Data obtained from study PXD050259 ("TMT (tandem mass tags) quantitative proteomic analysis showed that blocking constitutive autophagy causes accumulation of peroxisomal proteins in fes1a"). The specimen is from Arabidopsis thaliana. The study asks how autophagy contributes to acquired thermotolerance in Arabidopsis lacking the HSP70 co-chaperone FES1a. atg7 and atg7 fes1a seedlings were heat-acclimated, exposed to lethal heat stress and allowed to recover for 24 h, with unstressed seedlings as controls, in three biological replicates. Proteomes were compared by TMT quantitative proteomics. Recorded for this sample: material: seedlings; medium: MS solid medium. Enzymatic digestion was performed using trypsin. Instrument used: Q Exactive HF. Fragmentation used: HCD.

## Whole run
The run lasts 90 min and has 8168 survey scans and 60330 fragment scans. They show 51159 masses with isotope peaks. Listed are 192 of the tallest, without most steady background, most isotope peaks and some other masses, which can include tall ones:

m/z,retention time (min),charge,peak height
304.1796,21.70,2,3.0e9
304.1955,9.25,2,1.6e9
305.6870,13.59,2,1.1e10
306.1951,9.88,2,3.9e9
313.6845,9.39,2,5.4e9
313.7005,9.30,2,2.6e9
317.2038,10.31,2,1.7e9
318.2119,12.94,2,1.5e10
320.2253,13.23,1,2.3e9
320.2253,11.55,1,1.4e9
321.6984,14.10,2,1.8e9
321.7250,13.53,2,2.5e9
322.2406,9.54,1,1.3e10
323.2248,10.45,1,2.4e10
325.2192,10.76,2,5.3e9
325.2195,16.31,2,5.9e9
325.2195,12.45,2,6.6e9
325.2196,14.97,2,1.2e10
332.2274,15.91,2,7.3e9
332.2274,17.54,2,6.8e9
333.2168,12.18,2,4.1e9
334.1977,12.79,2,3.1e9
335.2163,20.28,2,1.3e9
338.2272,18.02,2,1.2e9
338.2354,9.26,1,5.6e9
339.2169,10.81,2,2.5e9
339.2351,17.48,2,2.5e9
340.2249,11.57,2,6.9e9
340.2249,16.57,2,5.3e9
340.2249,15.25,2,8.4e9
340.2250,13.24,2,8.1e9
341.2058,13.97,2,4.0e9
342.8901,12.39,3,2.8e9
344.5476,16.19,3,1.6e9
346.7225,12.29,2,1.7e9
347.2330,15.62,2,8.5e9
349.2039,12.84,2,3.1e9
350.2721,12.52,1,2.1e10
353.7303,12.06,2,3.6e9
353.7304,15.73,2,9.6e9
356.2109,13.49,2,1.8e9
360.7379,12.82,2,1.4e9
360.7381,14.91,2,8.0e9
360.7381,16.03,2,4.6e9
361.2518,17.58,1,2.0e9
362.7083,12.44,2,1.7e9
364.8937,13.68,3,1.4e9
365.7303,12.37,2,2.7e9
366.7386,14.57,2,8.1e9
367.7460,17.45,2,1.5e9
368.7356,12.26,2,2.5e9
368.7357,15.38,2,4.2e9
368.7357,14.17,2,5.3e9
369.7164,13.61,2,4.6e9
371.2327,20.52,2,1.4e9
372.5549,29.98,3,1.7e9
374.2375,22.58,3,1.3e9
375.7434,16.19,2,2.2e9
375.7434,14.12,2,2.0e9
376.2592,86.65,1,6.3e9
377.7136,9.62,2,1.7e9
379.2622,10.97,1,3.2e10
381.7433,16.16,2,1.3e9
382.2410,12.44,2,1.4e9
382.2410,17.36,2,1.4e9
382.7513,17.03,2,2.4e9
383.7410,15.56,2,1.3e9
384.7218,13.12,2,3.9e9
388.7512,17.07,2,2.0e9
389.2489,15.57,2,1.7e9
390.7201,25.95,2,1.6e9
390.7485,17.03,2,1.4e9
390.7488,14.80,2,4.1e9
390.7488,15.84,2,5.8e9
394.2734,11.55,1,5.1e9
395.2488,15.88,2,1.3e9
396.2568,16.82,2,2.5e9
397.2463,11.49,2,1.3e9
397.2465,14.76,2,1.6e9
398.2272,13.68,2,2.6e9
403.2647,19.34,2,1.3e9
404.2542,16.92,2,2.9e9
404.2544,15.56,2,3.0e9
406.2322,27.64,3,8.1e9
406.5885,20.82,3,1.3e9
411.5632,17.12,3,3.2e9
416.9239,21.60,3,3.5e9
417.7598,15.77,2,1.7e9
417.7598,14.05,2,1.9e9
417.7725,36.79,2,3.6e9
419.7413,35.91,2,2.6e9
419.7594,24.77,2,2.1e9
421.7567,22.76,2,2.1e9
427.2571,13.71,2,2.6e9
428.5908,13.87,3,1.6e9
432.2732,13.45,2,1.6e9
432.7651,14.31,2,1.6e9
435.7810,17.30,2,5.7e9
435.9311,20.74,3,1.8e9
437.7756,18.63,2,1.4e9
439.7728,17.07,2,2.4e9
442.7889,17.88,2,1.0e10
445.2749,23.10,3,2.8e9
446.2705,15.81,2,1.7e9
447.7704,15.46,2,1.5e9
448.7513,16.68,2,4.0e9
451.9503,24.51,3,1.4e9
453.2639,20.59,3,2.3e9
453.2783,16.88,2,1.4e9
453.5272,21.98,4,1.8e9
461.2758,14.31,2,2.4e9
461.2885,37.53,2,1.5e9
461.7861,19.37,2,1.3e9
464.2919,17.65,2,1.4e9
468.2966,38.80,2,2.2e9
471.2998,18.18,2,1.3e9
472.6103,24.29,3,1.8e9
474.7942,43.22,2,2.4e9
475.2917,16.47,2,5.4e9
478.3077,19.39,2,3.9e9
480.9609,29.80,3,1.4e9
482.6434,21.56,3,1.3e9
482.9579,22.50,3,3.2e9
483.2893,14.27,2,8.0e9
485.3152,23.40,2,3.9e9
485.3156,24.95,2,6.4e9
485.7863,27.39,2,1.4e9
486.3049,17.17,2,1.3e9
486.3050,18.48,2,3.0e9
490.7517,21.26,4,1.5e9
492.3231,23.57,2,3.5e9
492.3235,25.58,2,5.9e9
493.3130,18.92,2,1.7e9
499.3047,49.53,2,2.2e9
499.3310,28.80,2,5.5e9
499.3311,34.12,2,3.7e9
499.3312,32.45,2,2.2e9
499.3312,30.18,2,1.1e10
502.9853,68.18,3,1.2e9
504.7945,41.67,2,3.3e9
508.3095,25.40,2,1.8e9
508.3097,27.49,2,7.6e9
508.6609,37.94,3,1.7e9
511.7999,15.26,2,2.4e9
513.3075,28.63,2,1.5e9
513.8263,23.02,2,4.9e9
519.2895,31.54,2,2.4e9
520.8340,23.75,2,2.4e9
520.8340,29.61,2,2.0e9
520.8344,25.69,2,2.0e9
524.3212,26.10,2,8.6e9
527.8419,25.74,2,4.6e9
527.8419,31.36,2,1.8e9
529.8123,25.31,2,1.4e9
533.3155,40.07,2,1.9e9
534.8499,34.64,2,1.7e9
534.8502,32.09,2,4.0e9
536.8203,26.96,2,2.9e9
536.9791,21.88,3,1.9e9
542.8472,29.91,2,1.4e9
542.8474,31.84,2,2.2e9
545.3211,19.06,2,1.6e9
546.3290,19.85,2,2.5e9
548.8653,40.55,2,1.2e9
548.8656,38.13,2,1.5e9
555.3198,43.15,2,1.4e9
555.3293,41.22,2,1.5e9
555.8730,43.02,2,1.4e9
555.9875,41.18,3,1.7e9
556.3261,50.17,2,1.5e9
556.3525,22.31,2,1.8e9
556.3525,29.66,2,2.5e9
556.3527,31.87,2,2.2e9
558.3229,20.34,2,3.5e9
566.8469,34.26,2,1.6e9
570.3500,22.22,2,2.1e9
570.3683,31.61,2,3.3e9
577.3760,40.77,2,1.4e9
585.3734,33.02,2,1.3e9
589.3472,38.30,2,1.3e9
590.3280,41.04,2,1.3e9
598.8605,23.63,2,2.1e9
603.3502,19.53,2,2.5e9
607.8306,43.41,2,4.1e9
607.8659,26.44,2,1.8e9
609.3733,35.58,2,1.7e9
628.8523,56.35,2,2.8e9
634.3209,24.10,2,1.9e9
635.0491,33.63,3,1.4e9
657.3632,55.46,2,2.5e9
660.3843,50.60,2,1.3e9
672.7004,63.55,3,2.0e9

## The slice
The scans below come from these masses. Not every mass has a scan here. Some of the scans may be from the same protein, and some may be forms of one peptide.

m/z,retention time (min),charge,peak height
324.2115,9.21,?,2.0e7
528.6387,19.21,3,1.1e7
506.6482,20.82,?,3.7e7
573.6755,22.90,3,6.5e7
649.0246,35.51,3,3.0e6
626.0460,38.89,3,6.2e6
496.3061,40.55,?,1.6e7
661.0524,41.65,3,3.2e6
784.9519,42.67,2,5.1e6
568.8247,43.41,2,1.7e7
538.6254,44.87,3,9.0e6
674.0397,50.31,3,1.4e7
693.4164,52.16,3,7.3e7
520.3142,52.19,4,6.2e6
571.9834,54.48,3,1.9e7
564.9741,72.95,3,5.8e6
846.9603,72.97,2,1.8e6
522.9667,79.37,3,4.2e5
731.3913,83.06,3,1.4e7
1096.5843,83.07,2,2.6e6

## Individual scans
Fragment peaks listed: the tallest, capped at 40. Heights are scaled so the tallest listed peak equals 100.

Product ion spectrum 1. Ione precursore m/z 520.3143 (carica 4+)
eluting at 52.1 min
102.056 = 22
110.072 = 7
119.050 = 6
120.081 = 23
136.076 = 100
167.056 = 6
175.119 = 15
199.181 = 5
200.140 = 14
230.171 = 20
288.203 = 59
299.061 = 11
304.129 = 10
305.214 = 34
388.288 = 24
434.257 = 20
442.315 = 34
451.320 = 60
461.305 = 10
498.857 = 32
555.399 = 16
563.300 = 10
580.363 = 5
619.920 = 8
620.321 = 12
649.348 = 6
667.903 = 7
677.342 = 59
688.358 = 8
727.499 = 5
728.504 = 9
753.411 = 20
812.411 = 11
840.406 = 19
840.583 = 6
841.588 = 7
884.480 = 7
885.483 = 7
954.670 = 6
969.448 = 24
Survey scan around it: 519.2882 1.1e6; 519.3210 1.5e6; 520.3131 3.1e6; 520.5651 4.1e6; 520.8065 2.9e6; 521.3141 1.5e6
Peptide: (+304.21)-EEGGYEIIK(+304.21)K(+304.21) (very high, 99%)
Protein: Glutamine synthetase cytosolic isozyme 1-2 (GLN1-2, Q8LCE1) (or a close relative)
Ions assigned:
451.32  y1
442.32  y2^2+
498.86  y3^2+
555.40  y4^2+
619.92  y5^2+
434.26  b1
563.30  b2
620.32  b3
677.34  b4
840.41  b5
969.45  b6
649.35  a4
812.41  a5
102.06  Imm-E
136.08  Imm-Y
305.21  tag ion

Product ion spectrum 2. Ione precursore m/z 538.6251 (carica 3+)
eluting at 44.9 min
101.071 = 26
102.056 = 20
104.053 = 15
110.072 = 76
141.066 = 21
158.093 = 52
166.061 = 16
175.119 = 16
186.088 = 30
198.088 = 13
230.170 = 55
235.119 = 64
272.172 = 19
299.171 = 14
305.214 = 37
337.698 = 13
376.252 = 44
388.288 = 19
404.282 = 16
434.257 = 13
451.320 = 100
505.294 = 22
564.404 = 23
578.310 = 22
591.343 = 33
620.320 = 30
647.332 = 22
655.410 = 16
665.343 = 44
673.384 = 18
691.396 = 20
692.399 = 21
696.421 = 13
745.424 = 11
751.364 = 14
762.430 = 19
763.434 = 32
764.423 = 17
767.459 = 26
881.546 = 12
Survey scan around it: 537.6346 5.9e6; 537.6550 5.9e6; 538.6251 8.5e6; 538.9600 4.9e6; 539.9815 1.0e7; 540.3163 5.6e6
Peptide: (+304.21)-AEDMAHGFK(+304.21) (moderate, 80%)
Protein: Late embryogenesis abundant protein (LEA) family protein (AXX17_At5g42430, A0A178UQA5), if the peptide is right
Ions assigned:
451.32  y1
655.41  y3
376.25  b1
505.29  b2
620.32  b3
751.36  b4
102.06  Imm-E
104.05  Imm-M
110.07  Imm-H
305.21  tag ion

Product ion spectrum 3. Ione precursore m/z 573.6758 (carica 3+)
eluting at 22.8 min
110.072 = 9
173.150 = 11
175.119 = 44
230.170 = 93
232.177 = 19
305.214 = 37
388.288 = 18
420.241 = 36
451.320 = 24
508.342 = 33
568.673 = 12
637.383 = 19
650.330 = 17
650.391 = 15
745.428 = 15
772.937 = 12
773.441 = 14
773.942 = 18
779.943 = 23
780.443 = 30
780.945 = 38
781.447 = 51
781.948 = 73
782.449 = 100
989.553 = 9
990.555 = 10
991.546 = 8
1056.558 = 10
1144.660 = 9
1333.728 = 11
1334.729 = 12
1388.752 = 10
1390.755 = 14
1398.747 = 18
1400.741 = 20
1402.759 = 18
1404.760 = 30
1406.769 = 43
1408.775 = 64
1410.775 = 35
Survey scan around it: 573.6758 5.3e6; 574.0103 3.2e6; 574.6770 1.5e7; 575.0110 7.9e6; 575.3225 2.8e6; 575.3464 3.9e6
Peptide: (+304.21)-DTEK(+304.21)EGK(+304.21) (high, 90%)
Protein: Glutamine synthetase cytosolic isozyme 1-2 (GLN1-2, Q8LCE1) (or a close relative)
Ions assigned:
451.32  y1
508.34  y2
637.38  y3
650.39  y6^2+
420.24  b1
650.33  b3
305.21  tag ion

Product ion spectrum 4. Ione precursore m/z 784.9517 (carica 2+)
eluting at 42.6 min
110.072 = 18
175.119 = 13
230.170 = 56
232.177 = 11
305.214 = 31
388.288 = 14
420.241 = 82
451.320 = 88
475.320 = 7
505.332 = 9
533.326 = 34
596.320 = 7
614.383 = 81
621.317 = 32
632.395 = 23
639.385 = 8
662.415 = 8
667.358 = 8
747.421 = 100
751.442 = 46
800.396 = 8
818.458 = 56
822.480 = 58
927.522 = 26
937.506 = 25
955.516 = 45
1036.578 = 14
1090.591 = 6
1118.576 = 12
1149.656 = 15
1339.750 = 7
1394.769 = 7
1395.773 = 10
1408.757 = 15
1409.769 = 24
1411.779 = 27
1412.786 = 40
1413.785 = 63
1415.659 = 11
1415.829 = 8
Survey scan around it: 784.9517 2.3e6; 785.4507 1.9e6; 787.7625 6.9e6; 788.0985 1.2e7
Peptide: (+304.21)-DIVDAHYK(+304.21) (very high, 99%)
Protein: Glutamine synthetase cytosolic isozyme 1-2 (GLN1-2, Q8LCE1) (or a close relative)
Ions assigned:
451.32  y1
614.38  y2
751.44  y3
822.48  y4
937.51  y5
1036.58  y6
1149.66  y7
420.24  b1
533.33  b2
632.40  b3
747.42  b4
818.46  b5
955.52  b6
1118.58  b7
505.33  a2
927.52  a6
1090.59  a7
110.07  Imm-H
305.21  tag ion

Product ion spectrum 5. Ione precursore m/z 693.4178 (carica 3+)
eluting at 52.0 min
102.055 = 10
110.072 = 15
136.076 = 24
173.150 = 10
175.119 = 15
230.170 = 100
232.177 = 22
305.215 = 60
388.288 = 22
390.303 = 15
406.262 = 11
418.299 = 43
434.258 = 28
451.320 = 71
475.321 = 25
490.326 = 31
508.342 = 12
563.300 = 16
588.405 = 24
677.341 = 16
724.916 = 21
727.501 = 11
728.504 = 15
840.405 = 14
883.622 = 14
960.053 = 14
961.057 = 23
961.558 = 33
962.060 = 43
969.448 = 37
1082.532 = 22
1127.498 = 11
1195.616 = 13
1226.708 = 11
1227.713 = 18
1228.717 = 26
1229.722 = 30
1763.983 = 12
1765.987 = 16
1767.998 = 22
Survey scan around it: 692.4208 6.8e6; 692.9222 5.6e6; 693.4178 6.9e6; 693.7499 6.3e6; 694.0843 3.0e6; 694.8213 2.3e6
Same neutral mass as scan 1, in a different charge state and at about the same time. The peaks in common include that scan's b1, b2, b4, b5, b6 and y1.
Peptide: (+304.21)-EEGGYEIIK(+304.21)K(+304.21) (very high, 99%)
Protein: Glutamine synthetase cytosolic isozyme 1-2 (GLN1-2, Q8LCE1) (or a close relative)
Ions assigned:
451.32  y1
883.62  y2
434.26  b1
563.30  b2
677.34  b4
840.41  b5
969.45  b6
1082.53  b7
1195.62  b8
406.26  a1
102.06  Imm-E
136.08  Imm-Y
305.22  tag ion

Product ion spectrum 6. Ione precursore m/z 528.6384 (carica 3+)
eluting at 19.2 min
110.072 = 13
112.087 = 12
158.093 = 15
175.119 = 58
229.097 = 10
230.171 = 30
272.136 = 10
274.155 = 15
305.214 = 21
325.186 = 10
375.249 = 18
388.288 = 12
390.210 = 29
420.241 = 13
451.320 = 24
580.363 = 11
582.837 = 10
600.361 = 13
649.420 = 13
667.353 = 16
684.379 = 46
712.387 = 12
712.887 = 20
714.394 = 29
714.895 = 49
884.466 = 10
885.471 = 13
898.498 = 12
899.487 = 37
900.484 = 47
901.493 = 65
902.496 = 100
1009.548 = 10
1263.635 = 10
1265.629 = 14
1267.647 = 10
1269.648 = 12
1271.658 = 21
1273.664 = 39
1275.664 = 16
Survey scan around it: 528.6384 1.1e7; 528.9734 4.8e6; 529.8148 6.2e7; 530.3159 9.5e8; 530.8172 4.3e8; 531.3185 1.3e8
Peptide: (+304.21)-DK(+304.21)VNEGASR (high, 90%)
Protein: Late embryogenesis abundant protein (LEA) family protein (AXX17_At5g42430, A0A178UQA5)
Ions assigned:
175.12  y1
390.21  y4
582.84  y8^2+
420.24  b1
158.09  y1-NH3
112.09  Imm-R-NH3
305.21  tag ion

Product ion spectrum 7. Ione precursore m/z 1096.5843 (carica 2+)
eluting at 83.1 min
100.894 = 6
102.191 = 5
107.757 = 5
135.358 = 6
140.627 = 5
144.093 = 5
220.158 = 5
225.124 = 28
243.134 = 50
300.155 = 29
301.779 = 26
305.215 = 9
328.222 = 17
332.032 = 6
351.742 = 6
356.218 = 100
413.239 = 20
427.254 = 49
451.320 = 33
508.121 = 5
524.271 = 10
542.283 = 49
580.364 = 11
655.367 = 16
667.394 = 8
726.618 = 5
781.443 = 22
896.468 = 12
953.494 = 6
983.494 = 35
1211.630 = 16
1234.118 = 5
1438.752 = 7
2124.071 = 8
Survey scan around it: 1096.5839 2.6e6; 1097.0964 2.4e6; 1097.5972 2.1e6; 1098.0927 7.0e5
Peptide: (+42.01)-SLLADLVNLDISDNSEK(+304.21) (very high, 99%)
Protein: Glutamine synthetase cytosolic isozyme 1-2 (GLN1-2, Q8LCE1)
Ions assigned:
451.32  y1
580.36  y2
667.39  y3
781.44  y4
896.47  y5
983.49  y6
1438.75  y10
243.13  b2
356.22  b3
427.25  b4
542.28  b5
655.37  b6
225.12  b2-H2O
524.27  b5-H2O
328.22  a3
300.16  internal-LAD
413.24  internal-LLAD
305.22  tag ion

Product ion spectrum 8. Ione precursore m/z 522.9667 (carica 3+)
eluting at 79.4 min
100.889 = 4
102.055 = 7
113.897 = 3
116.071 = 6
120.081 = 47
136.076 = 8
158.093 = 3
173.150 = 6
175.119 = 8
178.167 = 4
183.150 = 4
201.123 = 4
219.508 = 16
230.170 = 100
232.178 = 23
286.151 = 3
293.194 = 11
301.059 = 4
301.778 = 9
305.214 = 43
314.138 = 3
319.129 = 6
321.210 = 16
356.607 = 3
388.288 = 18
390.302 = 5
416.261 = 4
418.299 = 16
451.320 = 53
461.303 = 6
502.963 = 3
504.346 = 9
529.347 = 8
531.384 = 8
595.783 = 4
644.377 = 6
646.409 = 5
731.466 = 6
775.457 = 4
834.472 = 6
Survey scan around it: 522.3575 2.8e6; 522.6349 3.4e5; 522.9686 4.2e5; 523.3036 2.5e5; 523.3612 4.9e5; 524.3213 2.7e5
Peptide: (+304.21)-LLDEFDLLQR isolated at M+1 (very high, 99%)
Protein: ABC transporter F family member 5 (ABCF5, Q9LV93) (or a close relative)
Ions assigned:
175.12  y1
416.26  y3
529.35  y4
644.38  y5
418.30  b1
531.38  b2
646.41  b3
775.46  b4
158.09  y1-NH3
286.15  y2-NH3
390.30  a1
102.06  Imm-E
120.08  Imm-F
305.21  tag ion

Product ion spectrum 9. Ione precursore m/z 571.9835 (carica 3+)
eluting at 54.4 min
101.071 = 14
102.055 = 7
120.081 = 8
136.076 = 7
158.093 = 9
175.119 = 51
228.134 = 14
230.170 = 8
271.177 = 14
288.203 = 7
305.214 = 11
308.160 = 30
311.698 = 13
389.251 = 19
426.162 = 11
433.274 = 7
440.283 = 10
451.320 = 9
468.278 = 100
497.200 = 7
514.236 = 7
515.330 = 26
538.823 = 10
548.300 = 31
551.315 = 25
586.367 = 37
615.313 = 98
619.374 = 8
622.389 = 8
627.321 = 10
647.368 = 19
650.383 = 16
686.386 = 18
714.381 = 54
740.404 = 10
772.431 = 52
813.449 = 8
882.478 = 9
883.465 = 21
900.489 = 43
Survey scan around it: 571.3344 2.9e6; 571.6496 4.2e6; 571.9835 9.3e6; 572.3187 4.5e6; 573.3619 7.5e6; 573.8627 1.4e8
Peptide: (+304.21)-QDVPMVIISHDR (high, 95%)
Protein: ABC transporter F family member 5 (ABCF5, Q9LV93) (or a close relative)
Ions assigned:
175.12  y1
514.24  y4
627.32  y5
740.40  y6
433.27  b1
548.30  b2
647.37  b3
158.09  y1-NH3
619.37  a3
101.07  Imm-Q
305.21  tag ion
Likely also present: (+304.21)-YM(+15.99)VVQGEAGAVIR/3 at m/z 571.65, with y2 288.20, y5 515.33, y6 586.37, b2 615.31, b3 714.38, y8 772.43, b4 813.45, y9 900.49

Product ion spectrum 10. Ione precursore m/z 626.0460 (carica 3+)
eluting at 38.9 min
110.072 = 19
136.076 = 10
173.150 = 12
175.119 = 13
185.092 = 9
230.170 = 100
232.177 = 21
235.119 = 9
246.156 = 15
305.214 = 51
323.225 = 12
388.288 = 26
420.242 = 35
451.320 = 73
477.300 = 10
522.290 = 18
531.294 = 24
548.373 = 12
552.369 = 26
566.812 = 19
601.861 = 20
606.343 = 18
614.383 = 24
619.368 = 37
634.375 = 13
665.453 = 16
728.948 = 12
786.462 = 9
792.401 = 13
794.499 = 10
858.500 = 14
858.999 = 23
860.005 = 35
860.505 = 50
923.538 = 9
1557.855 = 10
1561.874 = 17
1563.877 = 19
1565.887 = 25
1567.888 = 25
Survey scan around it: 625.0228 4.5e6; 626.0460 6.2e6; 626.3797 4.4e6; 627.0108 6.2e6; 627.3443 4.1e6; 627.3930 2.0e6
Peptide: (+304.21)-DTK(+304.21)EELTK(+304.21) (very high, 99%)
Protein: Probable calcium-binding protein CML20 (CML20, O82659)
Ions assigned:
451.32  y1
552.37  y2
665.45  y3
794.50  y4
923.54  y5
728.95  y7^2+
420.24  b1
477.30  b3^2+
606.34  b5^2+
305.21  tag ion

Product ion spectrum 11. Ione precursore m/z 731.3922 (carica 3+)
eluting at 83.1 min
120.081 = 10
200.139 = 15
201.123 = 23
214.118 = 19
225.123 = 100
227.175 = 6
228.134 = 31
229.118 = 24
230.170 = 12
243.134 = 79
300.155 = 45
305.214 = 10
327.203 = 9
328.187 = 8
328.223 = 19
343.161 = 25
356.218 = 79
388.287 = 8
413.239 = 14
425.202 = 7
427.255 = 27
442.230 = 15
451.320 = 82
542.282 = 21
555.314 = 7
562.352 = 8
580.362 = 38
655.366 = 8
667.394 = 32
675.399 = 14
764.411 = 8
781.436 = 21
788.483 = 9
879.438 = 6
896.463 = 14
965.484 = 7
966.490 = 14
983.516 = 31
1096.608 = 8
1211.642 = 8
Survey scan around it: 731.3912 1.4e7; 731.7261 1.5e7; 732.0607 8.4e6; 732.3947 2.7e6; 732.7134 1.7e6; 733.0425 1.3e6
The same neutral mass as scan 7, at another charge and at about the same time. Shared peaks include that scan's b4, b5, b6, y1, y2, y3, y4 and y5.
Peptide: (+42.01)-SLLADLVNLDISDNSEK(+304.21) (very high, 99%)
Protein: Glutamine synthetase cytosolic isozyme 1-2 (GLN1-2, Q8LCE1)
Ions assigned:
451.32  y1
580.36  y2
667.39  y3
781.44  y4
896.46  y5
243.13  b2
356.22  b3
427.26  b4
542.28  b5
655.37  b6
562.35  y2-H2O
764.41  y4-NH3
879.44  y5-NH3
965.48  y6-H2O
225.12  b2-H2O
328.22  a3
200.14  internal-NL-CO
201.12  internal-IS
214.12  internal-VN
227.18  internal-LL
228.13  internal-NL
229.12  internal-DL
300.16  internal-LAD
327.20  internal-LVN
328.19  internal-DLV
343.16  internal-NLD
413.24  internal-LLAD
442.23  internal-DLVN
305.21  tag ion

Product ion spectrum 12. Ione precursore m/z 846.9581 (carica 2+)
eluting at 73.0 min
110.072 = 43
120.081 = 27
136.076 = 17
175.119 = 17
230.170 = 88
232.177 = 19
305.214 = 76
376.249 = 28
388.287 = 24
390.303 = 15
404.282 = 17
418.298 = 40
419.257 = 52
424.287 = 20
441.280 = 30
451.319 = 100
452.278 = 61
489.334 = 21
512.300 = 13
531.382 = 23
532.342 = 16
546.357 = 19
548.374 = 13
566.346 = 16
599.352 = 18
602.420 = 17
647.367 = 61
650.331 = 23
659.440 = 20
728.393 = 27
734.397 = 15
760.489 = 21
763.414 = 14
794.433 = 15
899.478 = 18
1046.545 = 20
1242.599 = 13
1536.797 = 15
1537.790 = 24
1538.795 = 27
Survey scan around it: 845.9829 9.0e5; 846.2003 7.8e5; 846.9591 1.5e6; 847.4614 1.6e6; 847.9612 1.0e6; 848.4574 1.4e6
Peptide: (+304.21)-NIDFGFEDK(+304.21) (very high, 99%)
Protein: ABC transporter F family member 5 (ABCF5, Q9LV93)
Ions assigned:
451.32  y1
566.35  y2
899.48  y5
1046.55  y6
419.26  b1
532.34  b2
647.37  b3
794.43  b4
1242.60  b8
120.08  Imm-F
305.21  tag ion

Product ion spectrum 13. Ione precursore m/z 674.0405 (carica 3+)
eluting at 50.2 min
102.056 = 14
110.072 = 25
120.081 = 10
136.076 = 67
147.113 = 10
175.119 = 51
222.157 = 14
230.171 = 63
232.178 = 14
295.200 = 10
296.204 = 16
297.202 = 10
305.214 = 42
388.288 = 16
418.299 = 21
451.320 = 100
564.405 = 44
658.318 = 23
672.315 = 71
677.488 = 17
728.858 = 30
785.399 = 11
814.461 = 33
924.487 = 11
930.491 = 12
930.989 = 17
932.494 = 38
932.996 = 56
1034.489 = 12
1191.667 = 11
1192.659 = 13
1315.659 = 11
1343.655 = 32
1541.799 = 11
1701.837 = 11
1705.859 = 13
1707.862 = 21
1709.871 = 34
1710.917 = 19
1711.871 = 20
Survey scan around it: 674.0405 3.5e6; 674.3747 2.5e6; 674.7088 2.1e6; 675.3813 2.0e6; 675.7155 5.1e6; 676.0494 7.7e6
Peptide: (+304.21)-SMREEGGYEIIK(+304.21) (high, 90%)
Protein: Glutamine synthetase cytosolic isozyme 1-2 (GLN1-2, Q8LCE1) (or a close relative)
Ions assigned:
451.32  y1
564.41  y2
677.49  y3
672.32  b9^2+
728.86  b10^2+
785.40  b11^2+
1034.49  b7-NH3
102.06  Imm-E
136.08  Imm-Y
305.21  tag ion

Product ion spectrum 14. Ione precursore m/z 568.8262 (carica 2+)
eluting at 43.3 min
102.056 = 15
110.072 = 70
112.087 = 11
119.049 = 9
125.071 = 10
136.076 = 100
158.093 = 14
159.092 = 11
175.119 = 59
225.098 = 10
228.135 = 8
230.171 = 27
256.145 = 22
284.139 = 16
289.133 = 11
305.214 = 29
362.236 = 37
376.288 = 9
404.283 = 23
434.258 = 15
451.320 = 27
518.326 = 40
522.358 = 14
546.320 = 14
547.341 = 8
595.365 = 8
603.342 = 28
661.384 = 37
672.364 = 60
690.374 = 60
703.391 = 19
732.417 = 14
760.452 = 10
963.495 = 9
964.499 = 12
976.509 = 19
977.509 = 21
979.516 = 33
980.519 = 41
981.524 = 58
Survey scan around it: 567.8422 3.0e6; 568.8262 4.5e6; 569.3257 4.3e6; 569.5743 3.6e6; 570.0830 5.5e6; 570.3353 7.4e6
Peptide: (+304.21)-ELNVAMR (very high, 99%)
Protein: Probable calcium-binding protein CML20 (CML20, O82659) (or a close relative)
Ions assigned:
175.12  y1
703.39  y6
434.26  b1
547.34  b2
661.38  b3
760.45  b4
158.09  y1-NH3
289.13  y2-NH3
102.06  Imm-E
112.09  Imm-R-NH3
305.21  tag ion

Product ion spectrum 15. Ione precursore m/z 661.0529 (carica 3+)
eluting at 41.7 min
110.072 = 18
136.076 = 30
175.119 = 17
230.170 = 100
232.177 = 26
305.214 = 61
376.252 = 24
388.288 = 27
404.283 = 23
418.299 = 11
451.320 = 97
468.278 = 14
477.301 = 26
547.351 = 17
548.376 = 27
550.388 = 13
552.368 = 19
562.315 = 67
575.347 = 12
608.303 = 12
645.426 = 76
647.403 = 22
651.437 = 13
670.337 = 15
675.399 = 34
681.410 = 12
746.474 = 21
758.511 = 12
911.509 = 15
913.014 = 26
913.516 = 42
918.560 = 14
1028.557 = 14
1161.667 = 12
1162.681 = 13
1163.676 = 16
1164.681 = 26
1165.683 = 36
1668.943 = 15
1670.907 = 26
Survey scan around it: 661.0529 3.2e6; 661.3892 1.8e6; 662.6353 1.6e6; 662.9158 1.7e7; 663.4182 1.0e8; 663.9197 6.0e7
Peptide: (+304.21)-TK(+304.21)DFAEETK(+304.21) (very high, 99%)
Protein: Late embryogenesis abundant protein (LEA) family protein (AXX17_At5g42430, A0A178UQA5)
Ions assigned:
451.32  y1
552.37  y2
681.41  y3
1028.56  y6
477.30  b3^2+
305.21  tag ion

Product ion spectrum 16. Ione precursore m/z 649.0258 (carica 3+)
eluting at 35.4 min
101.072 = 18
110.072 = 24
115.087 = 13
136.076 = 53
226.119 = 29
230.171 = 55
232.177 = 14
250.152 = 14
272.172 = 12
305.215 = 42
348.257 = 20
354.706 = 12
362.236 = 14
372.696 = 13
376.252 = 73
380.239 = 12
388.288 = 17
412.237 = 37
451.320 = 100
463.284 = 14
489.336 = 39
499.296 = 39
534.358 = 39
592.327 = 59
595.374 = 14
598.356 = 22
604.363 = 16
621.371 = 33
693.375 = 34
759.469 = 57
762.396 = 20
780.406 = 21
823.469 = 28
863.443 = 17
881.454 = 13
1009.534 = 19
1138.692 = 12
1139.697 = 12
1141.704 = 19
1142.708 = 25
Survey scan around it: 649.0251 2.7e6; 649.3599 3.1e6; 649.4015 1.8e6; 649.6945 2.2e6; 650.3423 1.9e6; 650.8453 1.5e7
Peptide: (+304.21)-ASETSTQLPQM(+15.99)K(+304.21) (very high, 99%)
Protein: UDP-xylose transporter 3 (UXT3, Q8RXL8)
Ions assigned:
451.32  y1
598.36  y2
823.47  y4
412.24  y4^2+
376.25  b1
463.28  b2
592.33  b3
693.38  b4
780.41  b5
881.45  b6
534.36  y2-CH4SO
759.47  y4-CH4SO
380.24  y4-CH4SO^2+
762.40  b5-H2O
863.44  b6-H2O
348.26  a1
226.12  internal-PQ
101.07  Imm-Q
305.22  tag ion

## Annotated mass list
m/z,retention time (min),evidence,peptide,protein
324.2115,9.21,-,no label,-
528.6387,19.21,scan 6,(+304.21)-DK(+304.21)VNEGASR,Late embryogenesis abundant protein (LEA) family protein (A0A178UQA5)
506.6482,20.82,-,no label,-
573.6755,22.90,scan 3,(+304.21)-DTEK(+304.21)EGK(+304.21),GLN1-2 (or a close relative)
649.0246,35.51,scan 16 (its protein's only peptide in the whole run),(+304.21)-ASETSTQLPQM(+15.99)K(+304.21),UXT3 (rests on one peptide)
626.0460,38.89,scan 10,(+304.21)-DTK(+304.21)EELTK(+304.21),CML20
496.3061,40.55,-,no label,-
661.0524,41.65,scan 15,(+304.21)-TK(+304.21)DFAEETK(+304.21),Late embryogenesis abundant protein (LEA) family protein (A0A178UQA5)
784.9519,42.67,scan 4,(+304.21)-DIVDAHYK(+304.21),GLN1-2 (or a close relative)
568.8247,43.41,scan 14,(+304.21)-ELNVAMR,CML20 (or a close relative)
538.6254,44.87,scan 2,(+304.21)-AEDMAHGFK(+304.21) (uncertain),"Late embryogenesis abundant protein (LEA) family protein (A0A178UQA5), if the peptide is right"
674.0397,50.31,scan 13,(+304.21)-SMREEGGYEIIK(+304.21),GLN1-2 (or a close relative)
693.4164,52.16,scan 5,(+304.21)-EEGGYEIIK(+304.21)K(+304.21),GLN1-2 (or a close relative)
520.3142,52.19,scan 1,(+304.21)-EEGGYEIIK(+304.21)K(+304.21),GLN1-2 (or a close relative)
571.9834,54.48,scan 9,(+304.21)-QDVPMVIISHDR,ABCF5 (or a close relative)
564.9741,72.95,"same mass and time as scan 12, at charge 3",(+304.21)-NIDFGFEDK(+304.21),ABCF5
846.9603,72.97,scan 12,(+304.21)-NIDFGFEDK(+304.21),ABCF5
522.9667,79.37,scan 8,(+304.21)-LLDEFDLLQR isolated at M+1,ABCF5 (or a close relative)
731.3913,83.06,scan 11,(+42.01)-SLLADLVNLDISDNSEK(+304.21),GLN1-2
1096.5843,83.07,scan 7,(+42.01)-SLLADLVNLDISDNSEK(+304.21),GLN1-2

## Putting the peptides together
- Scans 1, 3, 4, 5, 7, 11 and 13: 5 peptides of Glutamine synthetase cytosolic isozyme 1-2 (GLN1-2, Q8LCE1). These scans cover residues 2-18, 170-177, 256-268 and 320-326 of its 356 residues. 4 of the peptides could also come from a close relative.
- Scans 6 and 15: 2 peptides of Late embryogenesis abundant protein (LEA) family protein (AXX17_At5g42430, A0A178UQA5). These scans cover residues 153-161 and 184-192 of its 342 residues. Scan 2 may belong here too.
- Scans 8, 9 and 12: 3 peptides of ABC transporter F family member 5 (ABCF5, Q9LV93). These scans cover residues 216-225, 305-316 and 429-437 of its 692 residues. 2 of the peptides could also come from a close relative.
- Scans 10 and 14: 2 peptides of Probable calcium-binding protein CML20 (CML20, O82659). These scans cover residues 47-53 and 96-103 of its 169 residues. 1 of the peptides could also come from a close relative.